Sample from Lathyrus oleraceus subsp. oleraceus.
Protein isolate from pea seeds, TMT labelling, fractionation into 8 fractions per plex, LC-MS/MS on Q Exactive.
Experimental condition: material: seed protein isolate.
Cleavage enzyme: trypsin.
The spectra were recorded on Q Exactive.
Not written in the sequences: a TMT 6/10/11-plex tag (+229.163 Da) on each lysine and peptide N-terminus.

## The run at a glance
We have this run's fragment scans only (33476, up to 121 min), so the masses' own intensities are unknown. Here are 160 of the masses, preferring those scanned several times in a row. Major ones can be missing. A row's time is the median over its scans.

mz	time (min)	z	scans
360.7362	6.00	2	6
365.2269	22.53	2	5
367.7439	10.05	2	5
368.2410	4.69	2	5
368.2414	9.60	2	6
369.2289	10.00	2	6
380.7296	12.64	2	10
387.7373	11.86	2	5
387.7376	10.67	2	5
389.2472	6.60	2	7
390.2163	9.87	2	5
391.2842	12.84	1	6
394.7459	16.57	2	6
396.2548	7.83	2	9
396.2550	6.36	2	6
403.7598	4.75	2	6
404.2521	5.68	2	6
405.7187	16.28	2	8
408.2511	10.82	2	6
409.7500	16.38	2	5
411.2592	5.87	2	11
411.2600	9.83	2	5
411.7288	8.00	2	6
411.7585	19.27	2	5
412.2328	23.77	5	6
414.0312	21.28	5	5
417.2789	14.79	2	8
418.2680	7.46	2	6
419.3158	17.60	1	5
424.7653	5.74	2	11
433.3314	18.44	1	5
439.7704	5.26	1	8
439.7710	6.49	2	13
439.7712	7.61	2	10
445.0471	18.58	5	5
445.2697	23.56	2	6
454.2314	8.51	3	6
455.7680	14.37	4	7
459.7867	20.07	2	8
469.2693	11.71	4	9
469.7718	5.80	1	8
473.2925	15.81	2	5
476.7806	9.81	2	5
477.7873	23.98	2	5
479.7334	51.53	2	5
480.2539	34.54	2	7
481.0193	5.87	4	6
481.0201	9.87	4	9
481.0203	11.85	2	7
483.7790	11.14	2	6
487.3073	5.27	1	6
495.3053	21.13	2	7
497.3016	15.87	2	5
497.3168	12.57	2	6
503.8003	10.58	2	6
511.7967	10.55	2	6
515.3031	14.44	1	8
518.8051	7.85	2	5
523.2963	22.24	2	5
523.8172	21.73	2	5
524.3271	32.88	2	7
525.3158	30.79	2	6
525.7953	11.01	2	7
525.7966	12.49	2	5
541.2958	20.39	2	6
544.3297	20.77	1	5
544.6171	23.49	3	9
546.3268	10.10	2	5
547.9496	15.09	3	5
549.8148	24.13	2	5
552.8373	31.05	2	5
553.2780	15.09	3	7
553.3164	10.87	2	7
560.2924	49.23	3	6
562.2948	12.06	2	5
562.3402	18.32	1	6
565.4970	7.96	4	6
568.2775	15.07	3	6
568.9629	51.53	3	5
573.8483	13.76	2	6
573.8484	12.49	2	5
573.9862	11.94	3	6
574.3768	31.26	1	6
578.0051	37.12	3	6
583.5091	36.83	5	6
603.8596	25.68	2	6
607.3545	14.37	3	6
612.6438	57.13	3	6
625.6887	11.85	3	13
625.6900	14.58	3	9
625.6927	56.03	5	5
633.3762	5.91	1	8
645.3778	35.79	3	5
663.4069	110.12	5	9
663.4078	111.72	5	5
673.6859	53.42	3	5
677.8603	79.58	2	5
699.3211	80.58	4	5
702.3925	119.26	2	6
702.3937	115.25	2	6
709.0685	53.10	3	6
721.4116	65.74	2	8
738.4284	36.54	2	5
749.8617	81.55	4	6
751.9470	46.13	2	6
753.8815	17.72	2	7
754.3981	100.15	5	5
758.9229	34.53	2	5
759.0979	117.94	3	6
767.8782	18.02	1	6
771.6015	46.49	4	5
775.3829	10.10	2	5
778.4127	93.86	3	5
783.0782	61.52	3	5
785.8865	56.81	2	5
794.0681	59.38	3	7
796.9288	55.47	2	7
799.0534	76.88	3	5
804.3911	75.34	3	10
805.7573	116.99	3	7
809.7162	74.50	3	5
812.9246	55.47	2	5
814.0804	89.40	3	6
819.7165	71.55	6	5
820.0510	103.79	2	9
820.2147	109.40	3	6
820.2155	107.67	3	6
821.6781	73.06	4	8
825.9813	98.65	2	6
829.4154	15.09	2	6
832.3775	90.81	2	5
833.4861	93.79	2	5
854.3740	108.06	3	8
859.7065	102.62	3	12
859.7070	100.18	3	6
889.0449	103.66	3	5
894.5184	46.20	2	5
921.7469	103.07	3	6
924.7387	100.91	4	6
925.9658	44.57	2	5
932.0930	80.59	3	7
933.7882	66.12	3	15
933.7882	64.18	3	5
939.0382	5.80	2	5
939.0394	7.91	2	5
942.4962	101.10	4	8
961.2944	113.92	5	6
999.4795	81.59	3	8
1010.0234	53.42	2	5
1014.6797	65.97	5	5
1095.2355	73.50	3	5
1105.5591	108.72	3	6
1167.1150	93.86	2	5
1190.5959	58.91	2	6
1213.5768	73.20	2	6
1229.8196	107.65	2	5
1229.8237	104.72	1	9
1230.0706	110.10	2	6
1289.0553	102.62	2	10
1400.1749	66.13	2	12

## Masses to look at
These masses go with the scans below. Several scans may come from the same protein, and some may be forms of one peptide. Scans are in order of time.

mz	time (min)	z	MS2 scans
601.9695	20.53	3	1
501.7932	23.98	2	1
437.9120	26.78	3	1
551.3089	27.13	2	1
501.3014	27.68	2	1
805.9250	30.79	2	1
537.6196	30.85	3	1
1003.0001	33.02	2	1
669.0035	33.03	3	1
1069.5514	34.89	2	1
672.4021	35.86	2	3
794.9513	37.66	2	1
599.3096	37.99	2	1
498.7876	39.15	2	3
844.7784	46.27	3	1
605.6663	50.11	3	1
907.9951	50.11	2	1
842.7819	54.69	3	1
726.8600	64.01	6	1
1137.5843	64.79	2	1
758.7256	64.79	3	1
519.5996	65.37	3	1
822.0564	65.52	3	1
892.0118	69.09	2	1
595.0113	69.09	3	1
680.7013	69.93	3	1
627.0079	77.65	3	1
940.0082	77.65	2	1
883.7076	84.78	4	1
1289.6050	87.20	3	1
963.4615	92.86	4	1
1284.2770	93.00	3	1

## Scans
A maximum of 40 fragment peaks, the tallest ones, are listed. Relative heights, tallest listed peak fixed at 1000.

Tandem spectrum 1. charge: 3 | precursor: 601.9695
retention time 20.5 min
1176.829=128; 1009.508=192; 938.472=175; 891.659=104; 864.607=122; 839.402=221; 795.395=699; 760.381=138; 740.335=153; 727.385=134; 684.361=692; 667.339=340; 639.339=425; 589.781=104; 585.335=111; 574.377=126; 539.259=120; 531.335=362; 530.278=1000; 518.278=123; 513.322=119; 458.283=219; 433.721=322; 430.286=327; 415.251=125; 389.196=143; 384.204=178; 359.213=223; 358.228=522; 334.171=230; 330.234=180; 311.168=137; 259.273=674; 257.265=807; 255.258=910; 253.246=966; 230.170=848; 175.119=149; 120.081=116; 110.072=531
Rank 1: NADHQAVVNSNYSR [firm, 99%]
Peak assignments:
110.072: Imm-H
175.119: y1
230.170: cleaved tag
334.171: b4²⁺
389.196: b5-H2O²⁺
415.251: b2
433.721: b6²⁺
530.278: b3
539.259: y4
639.339: a4
667.339: b4
740.335: y6
795.395: b5
839.402: y7
938.472: y8
1009.508: y9

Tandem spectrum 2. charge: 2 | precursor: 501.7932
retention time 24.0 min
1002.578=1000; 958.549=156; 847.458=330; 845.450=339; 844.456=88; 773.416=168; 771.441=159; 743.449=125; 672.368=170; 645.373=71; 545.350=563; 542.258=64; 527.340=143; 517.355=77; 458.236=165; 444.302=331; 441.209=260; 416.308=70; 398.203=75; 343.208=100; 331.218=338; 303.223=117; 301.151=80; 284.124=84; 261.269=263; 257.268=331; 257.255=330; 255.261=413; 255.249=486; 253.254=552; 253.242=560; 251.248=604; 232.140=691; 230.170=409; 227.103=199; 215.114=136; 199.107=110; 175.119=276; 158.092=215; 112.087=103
Rank 1: TITPEGR [firm, 99%]
Peak assignments:
112.087: Imm-R-NH3
158.092: y1-NH3
175.119: y1
215.114: y2-NH3
230.170: cleaved tag
232.140: y2
284.124: int. PEG
303.223: a1
331.218: b1
416.308: a2
441.209: y4-NH3
444.302: b2
458.236: y4
517.355: a3
527.340: b3-H2O
542.258: y5-NH3
545.350: b3
672.368: y6
743.449: a5
771.441: b5
1002.578: p

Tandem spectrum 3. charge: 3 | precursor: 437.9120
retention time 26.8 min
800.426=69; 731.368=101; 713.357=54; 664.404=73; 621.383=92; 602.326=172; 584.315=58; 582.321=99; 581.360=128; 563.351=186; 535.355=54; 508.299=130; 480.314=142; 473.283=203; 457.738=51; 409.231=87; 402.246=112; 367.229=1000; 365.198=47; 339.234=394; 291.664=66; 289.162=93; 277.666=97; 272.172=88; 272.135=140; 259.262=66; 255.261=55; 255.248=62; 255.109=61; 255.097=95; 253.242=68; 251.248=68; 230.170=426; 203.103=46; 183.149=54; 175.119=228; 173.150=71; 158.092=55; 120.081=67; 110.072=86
Rank 1: HLTEEALNR [firm, 99%]
Peak assignments:
110.072: Imm-H
158.092: y1-NH3
175.119: y1
230.170: cleaved tag
272.135: y2-NH3
289.162: y2
339.234: a1
367.229: b1
402.246: y3
473.283: y4
480.314: b2
563.351: b3-H2O
581.360: b3
584.315: y5-H2O
602.326: y5
713.357: y6-H2O
731.368: y6

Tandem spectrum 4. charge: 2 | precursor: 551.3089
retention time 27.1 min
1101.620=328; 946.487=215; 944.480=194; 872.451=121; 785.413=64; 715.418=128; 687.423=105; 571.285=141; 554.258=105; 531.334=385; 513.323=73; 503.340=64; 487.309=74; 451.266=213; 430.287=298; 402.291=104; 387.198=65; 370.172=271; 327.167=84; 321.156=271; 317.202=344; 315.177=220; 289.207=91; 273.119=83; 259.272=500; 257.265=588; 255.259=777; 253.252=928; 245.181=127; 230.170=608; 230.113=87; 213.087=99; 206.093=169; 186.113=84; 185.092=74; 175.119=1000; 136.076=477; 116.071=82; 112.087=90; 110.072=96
Rank 1: SITPSPDR [firm, 98%]
Peak assignments:
112.087: Imm-R-NH3
175.119: y1
230.170: cleaved tag
273.119: y2-NH3
289.207: a1
317.202: b1
370.172: y3-NH3
387.198: y3
402.291: a2
430.287: b2
503.340: a3
513.323: b3-H2O
531.334: b3
554.258: y5-NH3
571.285: y5
687.423: a5
715.418: b5
785.413: y7

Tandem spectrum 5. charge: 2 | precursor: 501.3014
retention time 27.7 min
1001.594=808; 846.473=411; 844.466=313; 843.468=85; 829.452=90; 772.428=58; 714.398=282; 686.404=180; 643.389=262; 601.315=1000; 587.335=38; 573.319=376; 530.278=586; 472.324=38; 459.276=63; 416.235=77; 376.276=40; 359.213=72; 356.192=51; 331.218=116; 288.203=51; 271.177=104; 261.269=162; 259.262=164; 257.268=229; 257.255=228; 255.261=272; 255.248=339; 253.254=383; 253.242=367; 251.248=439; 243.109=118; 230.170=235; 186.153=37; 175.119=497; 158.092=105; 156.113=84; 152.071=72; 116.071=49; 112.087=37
Rank 1: EGNAIIR [firm, 99%]
Peak assignments:
112.087: Imm-R-NH3
158.092: y1-NH3
175.119: y1
230.170: cleaved tag
243.109: int. GNA
271.177: y2-NH3
288.203: y2
331.218: a1
356.192: int. GNAI
359.213: b1
416.235: b2
472.324: y4
530.278: b3
573.319: a4
601.315: b4
643.389: y6
686.404: a5
714.398: b5
1001.594: p

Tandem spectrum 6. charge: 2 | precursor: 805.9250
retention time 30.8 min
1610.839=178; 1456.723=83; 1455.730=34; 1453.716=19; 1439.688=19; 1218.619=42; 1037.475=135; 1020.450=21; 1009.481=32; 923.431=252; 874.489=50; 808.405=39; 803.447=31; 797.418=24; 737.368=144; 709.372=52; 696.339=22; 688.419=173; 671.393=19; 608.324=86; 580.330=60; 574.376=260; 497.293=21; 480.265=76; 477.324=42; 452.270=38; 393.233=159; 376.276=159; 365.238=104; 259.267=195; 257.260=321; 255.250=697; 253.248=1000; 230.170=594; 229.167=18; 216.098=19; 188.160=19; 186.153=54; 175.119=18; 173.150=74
Rank 1: YSQEADNPTK [firm, 99%]
Peak assignments:
230.170: cleaved tag
365.238: a1
376.276: y1
393.233: b1
452.270: a2
477.324: y2
480.265: b2
574.376: y3
580.330: a3
608.324: b3
671.393: y4-NH3
688.419: y4
709.372: a4
737.368: b4
797.418: p-NH3²⁺
803.447: y5
808.405: b5
874.489: y6
923.431: b6
1009.481: a7
1020.450: b7-NH3
1037.475: b7
1218.619: y9
1610.839: p

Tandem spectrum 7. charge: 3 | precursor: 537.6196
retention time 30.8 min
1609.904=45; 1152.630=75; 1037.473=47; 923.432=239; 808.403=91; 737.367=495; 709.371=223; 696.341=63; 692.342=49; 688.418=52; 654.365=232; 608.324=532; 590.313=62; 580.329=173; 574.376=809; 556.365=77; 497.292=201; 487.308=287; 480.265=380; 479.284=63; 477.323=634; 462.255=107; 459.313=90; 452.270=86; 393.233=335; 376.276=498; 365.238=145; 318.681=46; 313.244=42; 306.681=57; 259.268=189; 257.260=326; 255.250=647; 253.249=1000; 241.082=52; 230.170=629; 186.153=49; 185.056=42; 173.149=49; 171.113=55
Same neutral mass as scan 6, in a different charge state and at about the same time. The peaks in common include that scan's b4, b5, b6, b7, y1, y2, y3 and y4.
Rank 1: YSQEADNPTK [firm, 99%]
Peak assignments:
230.170: cleaved tag
365.238: a1
376.276: y1
393.233: b1
452.270: a2
459.313: y2-H2O
462.255: b2-H2O
477.323: y2
480.265: b2
556.365: y3-H2O
574.376: y3
580.329: a3
590.313: b3-H2O
608.324: b3
688.418: y4
709.371: a4
737.367: b4
808.403: b5
923.432: b6
1037.473: b7

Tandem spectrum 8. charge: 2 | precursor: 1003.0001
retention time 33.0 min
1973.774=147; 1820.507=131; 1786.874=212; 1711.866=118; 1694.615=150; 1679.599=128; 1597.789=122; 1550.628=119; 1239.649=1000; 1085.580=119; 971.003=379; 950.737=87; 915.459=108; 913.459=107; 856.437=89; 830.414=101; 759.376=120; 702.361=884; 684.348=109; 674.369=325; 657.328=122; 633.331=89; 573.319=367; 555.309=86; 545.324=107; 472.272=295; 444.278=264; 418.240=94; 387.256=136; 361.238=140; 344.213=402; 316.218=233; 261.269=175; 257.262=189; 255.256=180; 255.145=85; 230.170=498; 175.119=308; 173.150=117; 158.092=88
Rank 1: NQTEPGGLGAM[Oxidation]AQSAATR [firm, 99%]
Peak assignments:
158.092: y1-NH3
175.119: y1
230.170: cleaved tag
316.218: a1
344.213: b1
418.240: y4
444.278: a2
472.272: b2
545.324: a3
555.309: b3-H2O
573.319: b3
633.331: y6
674.369: a4
684.348: b4-H2O
702.361: b4
856.437: b6
913.459: b7
915.459: y10-CH4SO
971.003: p-CH4SO²⁺
1239.649: y14-CH4SO
1597.789: y17-CH4SO

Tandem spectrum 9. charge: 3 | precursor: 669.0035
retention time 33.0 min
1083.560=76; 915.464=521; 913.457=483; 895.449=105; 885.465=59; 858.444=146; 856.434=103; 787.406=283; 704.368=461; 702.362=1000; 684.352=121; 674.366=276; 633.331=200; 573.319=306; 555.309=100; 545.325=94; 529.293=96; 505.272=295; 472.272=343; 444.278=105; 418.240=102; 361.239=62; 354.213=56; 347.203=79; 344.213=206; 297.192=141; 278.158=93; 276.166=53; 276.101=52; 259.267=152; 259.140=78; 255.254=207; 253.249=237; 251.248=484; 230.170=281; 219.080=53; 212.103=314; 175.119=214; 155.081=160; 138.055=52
Same neutral mass as scan 8, at another charge and at about the same time. Shared peaks include scan 8's b2, b3, b4, b6, b7, y1, y4 and y6.
Rank 1: NQTEPGGLGAM[Oxidation]AQSAATR [firm, 99%]
Peak assignments:
155.081: int. PG
175.119: y1
212.103: int. PGG
219.080: int. AM[Oxidation]
230.170: cleaved tag
259.140: y2-NH3
276.101: int. GAM[Oxidation]
276.166: y2
344.213: b1
347.203: y3
418.240: y4
444.278: a2
472.272: b2
505.272: y5
545.325: a3
555.309: b3-H2O
573.319: b3
633.331: y6
674.366: a4
684.352: b4-H2O
702.362: b4
704.368: y7
787.406: y8-CH4SO
856.434: b6
858.444: y9-CH4SO
885.465: a7
895.449: b7-H2O
913.457: b7
915.464: y10-CH4SO
1083.560: b9

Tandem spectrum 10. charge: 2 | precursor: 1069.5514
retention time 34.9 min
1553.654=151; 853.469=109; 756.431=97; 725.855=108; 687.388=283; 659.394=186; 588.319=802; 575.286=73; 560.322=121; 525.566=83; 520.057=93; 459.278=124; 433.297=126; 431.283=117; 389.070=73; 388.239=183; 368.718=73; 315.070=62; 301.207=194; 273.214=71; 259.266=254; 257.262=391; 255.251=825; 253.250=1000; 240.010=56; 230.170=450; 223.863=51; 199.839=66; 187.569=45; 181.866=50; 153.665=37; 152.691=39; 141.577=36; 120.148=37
Rank 1: ASAEVASGPDSTSASSAGK [good, 90%]
Peak assignments:
230.170: cleaved tag
273.214: a1
301.207: b1
388.239: b2
431.283: a3
433.297: y2
459.278: b3
560.322: a4
588.319: b4
659.394: a5
687.388: b5

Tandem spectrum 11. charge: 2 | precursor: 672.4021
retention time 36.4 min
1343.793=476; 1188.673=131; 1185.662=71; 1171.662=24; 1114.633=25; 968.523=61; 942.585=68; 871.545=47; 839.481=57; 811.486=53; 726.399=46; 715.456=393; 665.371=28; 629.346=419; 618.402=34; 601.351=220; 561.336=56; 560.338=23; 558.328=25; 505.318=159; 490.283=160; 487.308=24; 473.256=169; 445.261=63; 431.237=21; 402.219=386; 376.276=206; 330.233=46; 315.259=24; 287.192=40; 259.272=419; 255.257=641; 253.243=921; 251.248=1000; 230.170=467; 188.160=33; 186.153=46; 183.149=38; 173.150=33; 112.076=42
Rank 1: DGLNPLEK [good, 95%]
Peak assignments:
230.170: cleaved tag
376.276: y1
402.219: b2
487.308: a3
505.318: y2
601.351: a4
618.402: y3
629.346: b4
715.456: y4
726.399: b5
811.486: y5-H2O
839.481: b6
942.585: y6
968.523: b7
1343.793: p

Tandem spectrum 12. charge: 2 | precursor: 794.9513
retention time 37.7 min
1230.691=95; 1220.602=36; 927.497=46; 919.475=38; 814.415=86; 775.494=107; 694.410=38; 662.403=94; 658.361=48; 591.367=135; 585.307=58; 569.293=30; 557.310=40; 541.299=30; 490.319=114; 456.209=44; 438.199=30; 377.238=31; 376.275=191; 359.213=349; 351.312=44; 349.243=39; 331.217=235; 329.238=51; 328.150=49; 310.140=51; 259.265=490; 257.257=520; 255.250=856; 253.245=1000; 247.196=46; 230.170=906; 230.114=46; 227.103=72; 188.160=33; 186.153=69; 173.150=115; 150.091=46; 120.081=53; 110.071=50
Rank 1: EPETQLATNK [firm, 99%]
Peak assignments:
230.170: cleaved tag
310.140: int. PET-H2O
328.150: int. PET
331.217: a1
359.213: b1
376.275: y1
456.209: int. PETQ
490.319: y2
557.310: a3
569.293: int. PETQL
585.307: b3
591.367: y3
662.403: y4
775.494: y5
814.415: b5
927.497: b6
1230.691: y9

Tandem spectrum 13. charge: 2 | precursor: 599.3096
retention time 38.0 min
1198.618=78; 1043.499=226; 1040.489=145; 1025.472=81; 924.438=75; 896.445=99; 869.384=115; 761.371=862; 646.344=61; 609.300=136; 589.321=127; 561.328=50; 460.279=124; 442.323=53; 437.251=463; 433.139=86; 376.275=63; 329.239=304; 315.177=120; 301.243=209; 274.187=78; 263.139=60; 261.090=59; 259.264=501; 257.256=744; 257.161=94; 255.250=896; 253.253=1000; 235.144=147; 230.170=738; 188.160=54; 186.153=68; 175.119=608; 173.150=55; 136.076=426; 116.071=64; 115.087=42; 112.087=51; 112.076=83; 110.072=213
Rank 1: VMEGDYVR [firm, 99%]
Peak assignments:
112.087: Imm-R-NH3
136.076: Imm-Y
175.119: y1
230.170: cleaved tag
257.161: y2-NH3
274.187: y2
301.243: a1
329.239: b1
433.139: int. MEGD
437.251: y3
460.279: b2
561.328: a3
589.321: b3
609.300: y5
646.344: b4
761.371: b5
869.384: y7
896.445: a6
924.438: b6

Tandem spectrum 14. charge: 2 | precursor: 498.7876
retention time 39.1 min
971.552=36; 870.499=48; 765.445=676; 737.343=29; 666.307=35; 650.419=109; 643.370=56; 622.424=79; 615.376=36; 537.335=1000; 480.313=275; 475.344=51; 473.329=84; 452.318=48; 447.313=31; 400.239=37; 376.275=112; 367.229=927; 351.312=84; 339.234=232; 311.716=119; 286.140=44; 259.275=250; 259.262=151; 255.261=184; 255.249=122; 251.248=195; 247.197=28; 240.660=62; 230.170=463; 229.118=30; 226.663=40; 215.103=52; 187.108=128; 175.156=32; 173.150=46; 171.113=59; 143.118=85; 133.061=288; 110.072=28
Rank 1: HIGIDVN [firm, 98%]
Peak assignments:
110.072: Imm-H
133.061: y1
143.118: int. IG-CO
171.113: int. IG
215.103: y2-NH3
229.118: int. ID
230.170: cleaved tag
286.140: int. GID
339.234: a1
367.229: b1
452.318: a2
480.313: b2
537.335: b3
622.424: a4
650.419: b4
765.445: b5

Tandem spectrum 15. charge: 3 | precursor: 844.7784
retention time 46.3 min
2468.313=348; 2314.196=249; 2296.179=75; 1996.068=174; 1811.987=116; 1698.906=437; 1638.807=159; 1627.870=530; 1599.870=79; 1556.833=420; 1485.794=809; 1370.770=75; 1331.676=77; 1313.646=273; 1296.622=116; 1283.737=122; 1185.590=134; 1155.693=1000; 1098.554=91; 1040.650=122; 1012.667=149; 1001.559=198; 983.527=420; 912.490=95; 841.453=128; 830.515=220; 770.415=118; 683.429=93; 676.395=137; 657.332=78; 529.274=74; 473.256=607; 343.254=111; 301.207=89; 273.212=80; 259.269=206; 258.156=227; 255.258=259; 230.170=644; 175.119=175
Rank 1: AGDKPLDQSDAAAIQAAEM[Oxidation]R [firm, 99%]
Peak assignments:
175.119: y1
230.170: cleaved tag
258.156: y2-CH4SO
273.212: a1
301.207: b1
473.256: b3
529.274: y5-CH4SO
657.332: y6-CH4SO
683.429: int. DKPL
770.415: y7-CH4SO
830.515: b4
841.453: y8-CH4SO
912.490: y9-CH4SO
983.527: y10-CH4SO
1040.650: b6
1098.554: y11-CH4SO
1185.590: y12-CH4SO
1283.737: b8
1313.646: y13-CH4SO
1370.770: b9
1485.794: b10
1556.833: b11
1599.870: a12
1627.870: b12
1638.807: y16-CH4SO
1698.906: b13
1811.987: b14
1996.068: y17-CH4SO

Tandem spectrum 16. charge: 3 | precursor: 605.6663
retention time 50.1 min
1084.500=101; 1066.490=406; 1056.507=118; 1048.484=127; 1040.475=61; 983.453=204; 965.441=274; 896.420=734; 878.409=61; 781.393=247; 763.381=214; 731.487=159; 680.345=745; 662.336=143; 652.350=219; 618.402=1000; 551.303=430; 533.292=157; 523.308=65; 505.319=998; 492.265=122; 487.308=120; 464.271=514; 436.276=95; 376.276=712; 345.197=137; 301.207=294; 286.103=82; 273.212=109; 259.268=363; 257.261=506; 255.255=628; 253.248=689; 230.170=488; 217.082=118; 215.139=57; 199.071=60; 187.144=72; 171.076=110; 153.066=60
Rank 1: AYSETDSTILEK [firm, 99%]
Peak assignments:
187.144: int. TI-CO
199.071: int. SE-H2O
215.139: int. TI
217.082: int. SE
230.170: cleaved tag
273.212: a1
301.207: b1
376.276: y1
436.276: a2
464.271: b2
487.308: y2-H2O
505.319: y2
523.308: a3
533.292: b3-H2O
551.303: b3
618.402: y3
652.350: a4
662.336: b4-H2O
680.345: b4
731.487: y4
763.381: b5-H2O
781.393: b5
878.409: b6-H2O
896.420: b6
965.441: b7-H2O
983.453: b7
1056.507: a8
1066.490: b8-H2O
1084.500: b8

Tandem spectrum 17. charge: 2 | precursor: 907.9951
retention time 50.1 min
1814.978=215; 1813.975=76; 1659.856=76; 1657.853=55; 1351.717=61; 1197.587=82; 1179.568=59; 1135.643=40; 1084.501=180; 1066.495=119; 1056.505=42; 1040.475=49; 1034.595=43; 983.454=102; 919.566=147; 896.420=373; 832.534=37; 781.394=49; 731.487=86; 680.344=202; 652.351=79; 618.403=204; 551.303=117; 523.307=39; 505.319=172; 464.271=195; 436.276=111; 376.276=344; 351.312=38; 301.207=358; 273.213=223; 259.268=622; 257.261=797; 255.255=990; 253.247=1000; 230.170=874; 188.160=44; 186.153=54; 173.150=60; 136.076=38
Same neutral mass as scan 16, in a different charge state and at about the same time. Shared peaks include scan 16's b5, b6, b7, b8, y1, y2, y3 and y4.
Rank 1: AYSETDSTILEK [firm, 99%]
Peak assignments:
136.076: Imm-Y
230.170: cleaved tag
273.213: a1
301.207: b1
376.276: y1
436.276: a2
464.271: b2
505.319: y2
523.307: a3
551.303: b3
618.403: y3
652.351: a4
680.344: b4
731.487: y4
781.394: b5
832.534: y5
896.420: b6
919.566: y6
983.454: b7
1034.595: y7
1056.505: a8
1066.495: b8-H2O
1084.501: b8
1135.643: y8
1179.568: b9-H2O
1197.587: b9
1351.717: y10
1814.978: p

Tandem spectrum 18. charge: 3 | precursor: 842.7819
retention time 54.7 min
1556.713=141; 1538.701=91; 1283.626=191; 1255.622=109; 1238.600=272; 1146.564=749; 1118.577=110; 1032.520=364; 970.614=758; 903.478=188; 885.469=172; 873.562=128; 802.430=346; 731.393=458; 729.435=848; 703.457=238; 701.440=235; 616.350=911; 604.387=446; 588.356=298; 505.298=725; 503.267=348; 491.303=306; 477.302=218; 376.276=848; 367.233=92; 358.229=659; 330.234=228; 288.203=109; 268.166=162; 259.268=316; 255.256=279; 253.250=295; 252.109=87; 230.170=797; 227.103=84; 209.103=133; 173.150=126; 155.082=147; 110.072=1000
Rank 1: QFPEATENHASDPGLVLDK [firm, 99%]
Peak assignments:
110.072: Imm-H
155.082: int. PG
209.103: int. HA
227.103: int. PE
230.170: cleaved tag
252.109: int. NH
268.166: int. PGL
330.234: a1
358.229: b1
367.233: int. PGLV
376.276: y1
477.302: a2
491.303: y2
505.298: b2
604.387: y3
703.457: y4
731.393: b4
802.430: b5
873.562: y6
885.469: b6-H2O
903.478: b6
970.614: y7
1032.520: b7
1146.564: b8
1255.622: a9
1283.626: b9
1538.701: b12-H2O
1556.713: b12

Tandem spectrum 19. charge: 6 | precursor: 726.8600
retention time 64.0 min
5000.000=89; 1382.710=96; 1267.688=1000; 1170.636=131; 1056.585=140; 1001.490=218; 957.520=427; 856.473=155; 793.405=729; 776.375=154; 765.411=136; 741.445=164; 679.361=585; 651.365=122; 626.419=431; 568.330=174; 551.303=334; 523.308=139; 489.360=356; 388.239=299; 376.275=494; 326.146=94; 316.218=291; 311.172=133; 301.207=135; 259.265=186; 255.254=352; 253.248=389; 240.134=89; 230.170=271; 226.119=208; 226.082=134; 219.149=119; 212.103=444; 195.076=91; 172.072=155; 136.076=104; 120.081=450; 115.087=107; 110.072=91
Rank 1: ASYQNPQGGAQNENDPNNTTIFVGNLDPNVTDDHLK [good, 90%]
Peak assignments:
110.072: Imm-H
120.081: Imm-F
136.076: Imm-Y
172.072: int. GN
212.103: int. NP
226.119: int. PQ
230.170: cleaved tag
301.207: b1
311.172: int. PNV
326.146: int. PNN
376.275: y1
388.239: b2
489.360: y2
523.308: a3
551.303: b3
626.419: y3
651.365: a4
679.361: b4
741.445: y4
765.411: a5
776.375: b5-NH3
793.405: b5
856.473: y5
957.520: y6
1001.490: b7-NH3
1056.585: y7
1170.636: y8
1267.688: y9
1382.710: y10

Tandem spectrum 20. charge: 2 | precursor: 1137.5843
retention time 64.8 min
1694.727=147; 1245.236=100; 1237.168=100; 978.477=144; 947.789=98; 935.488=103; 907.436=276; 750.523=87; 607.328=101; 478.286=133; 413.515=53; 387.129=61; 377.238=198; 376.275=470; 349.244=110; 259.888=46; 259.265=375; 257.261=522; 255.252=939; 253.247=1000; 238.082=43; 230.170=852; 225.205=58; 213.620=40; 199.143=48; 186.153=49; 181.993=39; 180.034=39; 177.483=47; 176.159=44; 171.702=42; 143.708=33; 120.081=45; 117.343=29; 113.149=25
Rank 1: FTEQGDALTFESEVDK [fair, 80%]; else FTEQGDAITFESEVDK [speculative, 5%]
The sequence fits with Ile and with Leu.
Peak assignments (top candidate):
120.081: Imm-F
230.170: cleaved tag
349.244: a1
376.275: y1
377.238: b1
478.286: b2
607.328: b3
907.436: b6
935.488: y6
978.477: b7

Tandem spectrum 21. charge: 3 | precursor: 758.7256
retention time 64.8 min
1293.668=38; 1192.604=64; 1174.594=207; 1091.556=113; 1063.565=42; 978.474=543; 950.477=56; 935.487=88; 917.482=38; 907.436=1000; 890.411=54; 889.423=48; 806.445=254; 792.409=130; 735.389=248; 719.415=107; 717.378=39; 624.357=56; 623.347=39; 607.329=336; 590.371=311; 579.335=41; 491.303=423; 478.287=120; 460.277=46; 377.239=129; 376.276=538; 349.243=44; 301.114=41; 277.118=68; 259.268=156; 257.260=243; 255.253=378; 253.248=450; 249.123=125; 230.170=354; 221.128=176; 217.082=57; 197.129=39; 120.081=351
Rank 1: FTEQGDALTFESEVDK [good, 90%]; else FTEQGDAITFESEVDK [speculative, 10%]
The sequence fits with Ile and with Leu.
Peak assignments (top candidate):
120.081: Imm-F
217.082: int. ES
221.128: int. TF-CO
230.170: cleaved tag
249.123: int. TF
277.118: int. FE
301.114: int. QGD
349.243: a1
376.276: y1
377.239: b1
460.277: b2-H2O
478.287: b2
491.303: y2
579.335: a3
590.371: y3
607.329: b3
717.378: b4-H2O
719.415: y4
735.389: b4
792.409: b5
806.445: y5
889.423: b6-H2O
890.411: b6-NH3
907.436: b6
917.482: y6-H2O
935.487: y6
950.477: a7
978.474: b7
1063.565: a8
1091.556: b8
1174.594: b9-H2O
1192.604: b9

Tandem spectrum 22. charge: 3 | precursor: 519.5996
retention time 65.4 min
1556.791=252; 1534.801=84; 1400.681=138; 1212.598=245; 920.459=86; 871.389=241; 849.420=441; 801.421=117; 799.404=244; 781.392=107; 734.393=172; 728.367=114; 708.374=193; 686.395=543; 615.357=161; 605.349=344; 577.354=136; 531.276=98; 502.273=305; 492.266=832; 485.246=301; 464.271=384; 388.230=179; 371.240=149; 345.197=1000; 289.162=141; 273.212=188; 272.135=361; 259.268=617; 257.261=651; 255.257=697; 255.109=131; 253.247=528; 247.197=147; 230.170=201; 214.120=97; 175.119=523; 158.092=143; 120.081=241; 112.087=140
Rank 1: DFGSALWDM[Oxidation]IR at M+1 [good, 85%]; else DFGSALW[Oxidation]DMIR at M+1 [speculative, 10%]
Too few site-determining ions to place the modification firmly.
Peak assignments (top candidate):
112.087: Imm-R-NH3
120.081: Imm-F
158.092: y1-NH3
175.119: y1
230.170: cleaved tag
345.197: b1
371.240: y3-CH4SO
464.271: a2
492.266: b2
531.276: b3-H2O
849.420: y6
920.459: y7

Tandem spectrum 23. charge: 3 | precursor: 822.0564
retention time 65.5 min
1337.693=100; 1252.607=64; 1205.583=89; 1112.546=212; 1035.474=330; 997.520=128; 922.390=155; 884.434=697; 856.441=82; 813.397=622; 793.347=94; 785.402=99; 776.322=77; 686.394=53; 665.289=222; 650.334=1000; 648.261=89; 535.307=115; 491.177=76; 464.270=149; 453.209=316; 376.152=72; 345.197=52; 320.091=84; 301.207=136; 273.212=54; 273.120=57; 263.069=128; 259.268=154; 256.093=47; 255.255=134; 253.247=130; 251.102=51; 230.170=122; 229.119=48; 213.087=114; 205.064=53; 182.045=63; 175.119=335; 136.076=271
Rank 1: AYADYALDM[Oxidation]GIIEQPDYDR [firm, 99%]
Peak assignments:
136.076: Imm-Y
175.119: y1
205.064: int. M[Oxidation]G
213.087: int. PD
229.119: int. LD
230.170: cleaved tag
263.069: int. DM[Oxidation]
273.120: y2-NH3
273.212: a1
301.207: b1
320.091: int. DM[Oxidation]G
376.152: int. LDM[Oxidation]
453.209: y3
464.270: b2
491.177: int. PDYD
535.307: b3
648.261: y5-NH3
650.334: b4
665.289: y5
776.322: y6-NH3
785.402: a5
793.347: y6
813.397: b5
856.441: a6
884.434: b6
922.390: y7
997.520: b7
1035.474: y8
1112.546: b8
1205.583: y10
1252.607: b10-CH4SO

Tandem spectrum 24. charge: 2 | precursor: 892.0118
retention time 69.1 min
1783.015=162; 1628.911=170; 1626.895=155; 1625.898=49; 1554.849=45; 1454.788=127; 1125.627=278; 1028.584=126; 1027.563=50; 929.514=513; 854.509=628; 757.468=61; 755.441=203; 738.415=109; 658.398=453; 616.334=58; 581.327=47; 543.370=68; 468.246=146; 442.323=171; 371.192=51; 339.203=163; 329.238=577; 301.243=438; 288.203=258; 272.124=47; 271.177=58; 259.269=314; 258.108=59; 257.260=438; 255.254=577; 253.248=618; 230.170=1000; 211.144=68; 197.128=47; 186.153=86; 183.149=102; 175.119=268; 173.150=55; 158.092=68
Rank 1: VLTDVGDVPIQELR [firm, 99%]
Peak assignments:
158.092: y1-NH3
175.119: y1
183.149: int. PI-CO
197.128: int. VP
211.144: int. PI
230.170: cleaved tag
258.108: int. QE
271.177: y2-NH3
272.124: int. DVG
288.203: y2
301.243: a1
329.238: b1
339.203: int. PIQ
371.192: int. IQE
442.323: b2
468.246: int. PIQE
543.370: b3
581.327: int. PIQEL
658.398: b4
738.415: y6-NH3
755.441: y6
757.468: b5
854.509: y7
929.514: b7
1028.584: b8
1125.627: b9
1454.788: y13
1783.015: p

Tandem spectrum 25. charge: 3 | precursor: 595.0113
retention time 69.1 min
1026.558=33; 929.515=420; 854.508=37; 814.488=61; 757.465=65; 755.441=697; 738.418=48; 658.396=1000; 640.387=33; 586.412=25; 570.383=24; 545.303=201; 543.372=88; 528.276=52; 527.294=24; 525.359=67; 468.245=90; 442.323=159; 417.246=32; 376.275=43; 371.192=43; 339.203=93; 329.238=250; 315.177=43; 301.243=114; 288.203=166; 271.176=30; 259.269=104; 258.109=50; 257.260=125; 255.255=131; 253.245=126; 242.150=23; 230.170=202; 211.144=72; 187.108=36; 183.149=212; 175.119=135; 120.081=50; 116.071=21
The same neutral mass as scan 24, at another charge and at about the same time. Recurring here: scan 24's b3, b4, b5, b7, y1, y2, y6 and y7.
Rank 1: VLTDVGDVPIQELR [firm, 99%]
Peak assignments:
175.119: y1
183.149: int. PI-CO
211.144: int. PI
230.170: cleaved tag
242.150: int. IQ
258.109: int. QE
271.176: y2-NH3
288.203: y2
301.243: a1
329.238: b1
339.203: int. PIQ
371.192: int. IQE
417.246: y3
442.323: b2
468.245: int. PIQE
525.359: b3-H2O
527.294: y4-H2O
528.276: y4-NH3
543.372: b3
545.303: y4
640.387: b4-H2O
658.396: b4
738.418: y6-NH3
755.441: y6
757.465: b5
814.488: b6
854.508: y7
929.515: b7
1026.558: y9

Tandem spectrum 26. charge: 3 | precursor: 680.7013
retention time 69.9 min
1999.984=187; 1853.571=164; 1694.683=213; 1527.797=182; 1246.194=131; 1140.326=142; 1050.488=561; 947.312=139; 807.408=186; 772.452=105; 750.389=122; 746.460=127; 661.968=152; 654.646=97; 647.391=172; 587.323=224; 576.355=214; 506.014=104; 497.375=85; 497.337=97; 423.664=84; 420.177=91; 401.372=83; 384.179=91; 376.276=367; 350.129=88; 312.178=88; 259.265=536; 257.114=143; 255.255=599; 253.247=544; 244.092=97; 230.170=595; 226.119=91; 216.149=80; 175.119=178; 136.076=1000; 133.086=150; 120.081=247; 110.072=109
Rank 1: LDEYGQDLMVAAEK [good, 90%]
Peak assignments:
136.076: Imm-Y
230.170: cleaved tag
376.276: y1
576.355: y3
587.323: b3
647.391: y4
746.460: y5
750.389: b4
807.408: b5
1050.488: b7

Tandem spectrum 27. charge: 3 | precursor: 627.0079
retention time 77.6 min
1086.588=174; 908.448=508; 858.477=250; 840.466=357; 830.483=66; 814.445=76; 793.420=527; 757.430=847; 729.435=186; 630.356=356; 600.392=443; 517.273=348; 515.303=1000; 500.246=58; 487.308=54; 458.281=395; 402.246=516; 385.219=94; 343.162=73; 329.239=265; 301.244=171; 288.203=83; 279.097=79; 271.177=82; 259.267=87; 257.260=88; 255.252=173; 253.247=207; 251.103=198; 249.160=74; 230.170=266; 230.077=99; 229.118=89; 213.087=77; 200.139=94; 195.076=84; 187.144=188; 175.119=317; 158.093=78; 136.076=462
Rank 1: VEGLETLDYLDNLR [firm, 99%]
Peak assignments:
136.076: Imm-Y
158.093: y1-NH3
175.119: y1
229.118: int. LD
230.077: int. DN
230.170: cleaved tag
251.103: int. DY-CO
271.177: y2-NH3
279.097: int. DY
288.203: y2
301.244: a1
329.239: b1
343.162: int. LDN
385.219: y3-NH3
402.246: y3
458.281: b2
487.308: a3
500.246: y4-NH3
515.303: b3
517.273: y4
630.356: y5
729.435: a5
757.430: b5
793.420: y6
830.483: a6
840.466: b6-H2O
858.477: b6
908.448: y7
1086.588: b8

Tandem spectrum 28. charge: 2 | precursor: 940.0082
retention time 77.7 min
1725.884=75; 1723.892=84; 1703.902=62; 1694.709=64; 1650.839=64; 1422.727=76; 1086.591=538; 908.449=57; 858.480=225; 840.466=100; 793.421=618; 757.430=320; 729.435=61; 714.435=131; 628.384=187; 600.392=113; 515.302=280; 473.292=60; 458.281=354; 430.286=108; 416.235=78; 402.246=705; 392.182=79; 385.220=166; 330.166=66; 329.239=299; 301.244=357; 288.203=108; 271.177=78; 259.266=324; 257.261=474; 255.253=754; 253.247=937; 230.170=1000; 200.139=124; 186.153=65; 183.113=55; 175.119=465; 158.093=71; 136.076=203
The same neutral mass as scan 27, in a different charge state and at about the same time. The peaks in common include scan 27's b5, b6, b8, y1, y2, y3, y6 and y7.
Rank 1: VEGLETLDYLDNLR [firm, 99%]
Peak assignments:
136.076: Imm-Y
158.093: y1-NH3
175.119: y1
230.170: cleaved tag
271.177: y2-NH3
288.203: y2
301.244: a1
329.239: b1
330.166: int. TLD
385.220: y3-NH3
392.182: int. LDY
402.246: y3
430.286: a2
458.281: b2
515.302: b3
600.392: a4
628.384: b4
729.435: a5
757.430: b5
793.421: y6
840.466: b6-H2O
858.480: b6
908.449: y7
1086.591: b8

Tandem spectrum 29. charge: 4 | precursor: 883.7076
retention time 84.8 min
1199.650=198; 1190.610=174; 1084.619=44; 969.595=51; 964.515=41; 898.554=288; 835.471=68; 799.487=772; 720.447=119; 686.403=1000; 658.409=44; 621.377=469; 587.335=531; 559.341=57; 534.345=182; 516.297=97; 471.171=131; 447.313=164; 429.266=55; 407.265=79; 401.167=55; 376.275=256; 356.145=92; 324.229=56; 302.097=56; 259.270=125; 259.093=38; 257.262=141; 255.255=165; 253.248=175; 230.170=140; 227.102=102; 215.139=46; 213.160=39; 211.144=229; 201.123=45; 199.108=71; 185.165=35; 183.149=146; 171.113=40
Rank 1: AGASAVLVADDIEEPLITMDTPEEDVSSAK [firm, 99%]
Peak assignments:
171.113: int. AV
183.149: int. PL-CO
185.165: int. VL-CO
199.108: int. TP
211.144: int. PL
213.160: int. VL
215.139: int. IT
227.102: int. EP
230.170: cleaved tag
259.093: int. EE
302.097: int. ADD
324.229: int. PLI
356.145: int. EEP
376.275: y1
401.167: int. VADD
429.266: b3
447.313: y2
471.171: int. PEED
516.297: b4
534.345: y3
559.341: a5
587.335: b5
621.377: y4
658.409: a6
686.403: b6
720.447: y5
799.487: b7
835.471: y6
898.554: b8
964.515: y7
969.595: b9
1084.619: b10
1190.610: y9
1199.650: b11

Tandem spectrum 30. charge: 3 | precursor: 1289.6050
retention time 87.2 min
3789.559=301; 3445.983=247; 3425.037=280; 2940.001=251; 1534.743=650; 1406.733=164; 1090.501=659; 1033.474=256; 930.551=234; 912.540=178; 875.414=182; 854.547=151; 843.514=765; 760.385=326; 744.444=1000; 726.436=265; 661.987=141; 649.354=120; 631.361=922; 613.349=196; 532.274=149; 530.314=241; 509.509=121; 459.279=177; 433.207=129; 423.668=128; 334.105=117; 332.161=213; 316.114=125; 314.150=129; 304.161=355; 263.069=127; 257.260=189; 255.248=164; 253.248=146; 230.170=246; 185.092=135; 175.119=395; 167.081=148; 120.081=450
Rank 1: ATGATLVSTFSDMEGEETFEPSFLGSADEVVEER [good, 90%]
Peak assignments:
120.081: Imm-F
167.081: int. PS-H2O
175.119: y1
185.092: int. PS
230.170: cleaved tag
304.161: y2
314.150: int. PSF-H2O
316.114: int. EGE
332.161: int. PSF
334.105: int. SDM
433.207: y3
459.279: b3
530.314: b4
532.274: y4
613.349: b5-H2O
631.361: b5
726.436: b6-H2O
744.444: b6
760.385: y6
843.514: b7
875.414: y7
912.540: b8-H2O
930.551: b8
1033.474: y9
1090.501: y10
1534.743: y14

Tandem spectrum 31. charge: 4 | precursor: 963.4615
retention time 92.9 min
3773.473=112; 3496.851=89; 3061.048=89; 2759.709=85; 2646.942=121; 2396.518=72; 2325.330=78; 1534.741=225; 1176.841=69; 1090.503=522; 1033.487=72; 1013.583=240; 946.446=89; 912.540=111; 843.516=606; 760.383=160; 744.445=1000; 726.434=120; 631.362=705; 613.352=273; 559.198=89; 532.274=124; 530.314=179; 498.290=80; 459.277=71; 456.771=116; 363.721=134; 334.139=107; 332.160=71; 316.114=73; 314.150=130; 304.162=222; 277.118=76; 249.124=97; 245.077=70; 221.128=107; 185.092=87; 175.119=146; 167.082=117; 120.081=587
Rank 1: ATGATLVSTFADMEGEETFEPSFLGSADEVVEER [good, 90%]
Peak assignments:
120.081: Imm-F
167.082: int. PS-H2O
175.119: y1
185.092: int. PS
221.128: int. TF-CO
245.077: int. DE
249.124: int. TF
277.118: int. FE
304.162: y2
314.150: int. PSF-H2O
316.114: int. EGE
332.160: int. PSF
334.139: int. FAD
459.277: b3
530.314: b4
532.274: y4
613.352: b5-H2O
631.362: b5
726.434: b6-H2O
744.445: b6
760.383: y6
843.516: b7
912.540: b8-H2O
946.446: y8
1013.583: b9-H2O
1033.487: y9
1090.503: y10
1534.741: y14

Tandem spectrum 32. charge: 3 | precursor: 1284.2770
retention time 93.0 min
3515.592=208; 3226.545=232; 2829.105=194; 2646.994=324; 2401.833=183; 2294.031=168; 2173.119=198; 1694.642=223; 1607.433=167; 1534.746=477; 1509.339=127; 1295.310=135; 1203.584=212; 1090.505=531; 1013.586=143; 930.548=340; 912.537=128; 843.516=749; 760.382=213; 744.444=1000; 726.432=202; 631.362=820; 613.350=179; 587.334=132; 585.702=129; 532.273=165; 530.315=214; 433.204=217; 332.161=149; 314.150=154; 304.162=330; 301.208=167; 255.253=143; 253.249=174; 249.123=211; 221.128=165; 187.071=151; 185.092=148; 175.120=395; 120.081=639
Same neutral mass as scan 31, in a different charge state and at about the same time. The peaks in common include scan 31's b6, b7, y1, y2, y4, y6, y10 and y14.
Rank 1: ATGATLVSTFADMEGEETFEPSFLGSADEVVEER [good, 90%]
Peak assignments:
120.081: Imm-F
175.120: y1
185.092: int. PS
187.071: int. AD
221.128: int. TF-CO
249.123: int. TF
301.208: b1
304.162: y2
314.150: int. PSF-H2O
332.161: int. PSF
433.204: y3
530.315: b4
532.273: y4
613.350: b5-H2O
631.362: b5
726.432: b6-H2O
744.444: b6
760.382: y6
843.516: b7
912.537: b8-H2O
930.548: b8
1013.586: b9-H2O
1090.505: y10
1203.584: y11
1534.746: y14

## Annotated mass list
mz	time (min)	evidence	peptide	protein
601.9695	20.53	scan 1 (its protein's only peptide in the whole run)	NADHQAVVNSNYSR	Naringenin,2-oxoglutarate 3-dioxygenase (A0A9D4XGB9) (rests on one peptide)
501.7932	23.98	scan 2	TITPEGR	arginase (A0A9D4VY69)
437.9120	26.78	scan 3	HLTEEALNR	protein-serine/threonine phosphatase (A0A9D4XI04)
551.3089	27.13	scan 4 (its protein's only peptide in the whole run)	SITPSPDR	Gamma carbonic anhydrase-like 2 (A0A9D4VIZ5) (rests on one peptide)
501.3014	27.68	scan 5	EGNAIIR	rbcL
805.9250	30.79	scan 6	YSQEADNPTK	60S ribosomal protein L17B (A0A9D4WR25)
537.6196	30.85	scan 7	YSQEADNPTK	60S ribosomal protein L17B (A0A9D4WR25)
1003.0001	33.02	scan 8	NQTEPGGLGAM[Oxidation]AQSAATR	SMP domain-containing protein (A0A9D4W4V1)
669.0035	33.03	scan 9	NQTEPGGLGAM[Oxidation]AQSAATR	SMP domain-containing protein (A0A9D4W4V1)
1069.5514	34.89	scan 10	ASAEVASGPDSTSASSAGK	26S proteasome non-ATPase regulatory subunit 1 homolog (A0A9D4ZTB4)
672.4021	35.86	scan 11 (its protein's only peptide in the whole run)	DGLNPLEK	Plant/F1M20-13 protein (A0A9D5GWY0) (rests on one peptide)
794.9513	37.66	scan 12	EPETQLATNK	60S ribosomal protein L17B (A0A9D4WR25)
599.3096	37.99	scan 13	VMEGDYVR	arginase (A0A9D4VY69)
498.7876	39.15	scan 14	HIGIDVN	LECA
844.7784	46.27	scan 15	AGDKPLDQSDAAAIQAAEM[Oxidation]R	SMP domain-containing protein (A0A9D4W4V1)
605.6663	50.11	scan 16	AYSETDSTILEK	protein-serine/threonine phosphatase (A0A9D4XI04)
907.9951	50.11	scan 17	AYSETDSTILEK	protein-serine/threonine phosphatase (A0A9D4XI04)
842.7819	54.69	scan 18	QFPEATENHASDPGLVLDK	SMP domain-containing protein (A0A9D4W4V1)
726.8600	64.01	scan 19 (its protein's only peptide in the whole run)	ASYQNPQGGAQNENDPNNTTIFVGNLDPNVTDDHLK	Polyadenylate-binding protein rbp45 (A0A9D4X9B6) (rests on one peptide)
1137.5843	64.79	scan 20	FTEQGDALTFESEVDK (I or L uncertain)	glucose-6-phosphate 1-epimerase (A0A9D5GYM1)
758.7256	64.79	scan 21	FTEQGDALTFESEVDK	glucose-6-phosphate 1-epimerase (A0A9D5GYM1)
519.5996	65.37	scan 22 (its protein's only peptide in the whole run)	DFGSALWDM[Oxidation]IR at M+1 (site uncertain)	Water stress and hypersensitive response domain-containing protein (A0A9D4Y7M1) (rests on one peptide)
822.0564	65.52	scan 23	AYADYALDM[Oxidation]GIIEQPDYDR	Carboxypeptidase (A0A9D4WDI8)
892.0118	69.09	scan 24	VLTDVGDVPIQELR	arginase (A0A9D4VY69)
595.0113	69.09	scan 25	VLTDVGDVPIQELR	arginase (A0A9D4VY69)
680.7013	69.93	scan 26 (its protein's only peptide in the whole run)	LDEYGQDLMVAAEK	Amidase domain-containing protein (A0A9D4VKD1) (rests on one peptide)
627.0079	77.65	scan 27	VEGLETLDYLDNLR	glucose-6-phosphate 1-epimerase (A0A9D5GYM1)
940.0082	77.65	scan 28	VEGLETLDYLDNLR	glucose-6-phosphate 1-epimerase (A0A9D5GYM1)
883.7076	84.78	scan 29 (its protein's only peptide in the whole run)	AGASAVLVADDIEEPLITMDTPEEDVSSAK	BP80 (rests on one peptide)
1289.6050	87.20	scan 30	ATGATLVSTFSDMEGEETFEPSFLGSADEVVEER	-
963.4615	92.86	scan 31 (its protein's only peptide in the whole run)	ATGATLVSTFADMEGEETFEPSFLGSADEVVEER	a variant or close relative of T-complex protein 1 subunit alpha (A0A9D4VIY4) (rests on one peptide)
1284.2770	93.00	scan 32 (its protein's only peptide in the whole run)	ATGATLVSTFADMEGEETFEPSFLGSADEVVEER	a variant or close relative of T-complex protein 1 subunit alpha (A0A9D4VIY4) (rests on one peptide)

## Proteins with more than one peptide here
- Scans 2, 13, 24 and 25: 3 peptides of arginase (KIW84_076429, A0A9D4VY69). These scans cover residues 109-122, 204-211 and 220-226 of its 338 residues.
- Scans 3, 16 and 17: 2 peptides of protein-serine/threonine phosphatase (KIW84_044255, A0A9D4XI04). These scans cover residues 112-123 and 265-273 of its 287 residues.
- Scans 6, 7 and 12: 2 peptides of 60S ribosomal protein L17B (KIW84_052879, A0A9D4WR25). These scans cover residues 4-13 and 161-170 of its 182 residues.
- Scans 8, 9, 15 and 18: 3 peptides of SMP domain-containing protein (KIW84_061671, A0A9D4W4V1). These scans cover residues 13-31, 48-67 and 72-89 of its 161 residues.
- Scans 20, 21, 27 and 28: 2 peptides of glucose-6-phosphate 1-epimerase (KIW84_014049, A0A9D5GYM1). These scans cover residues 189-202 and 207-222 of its 323 residues.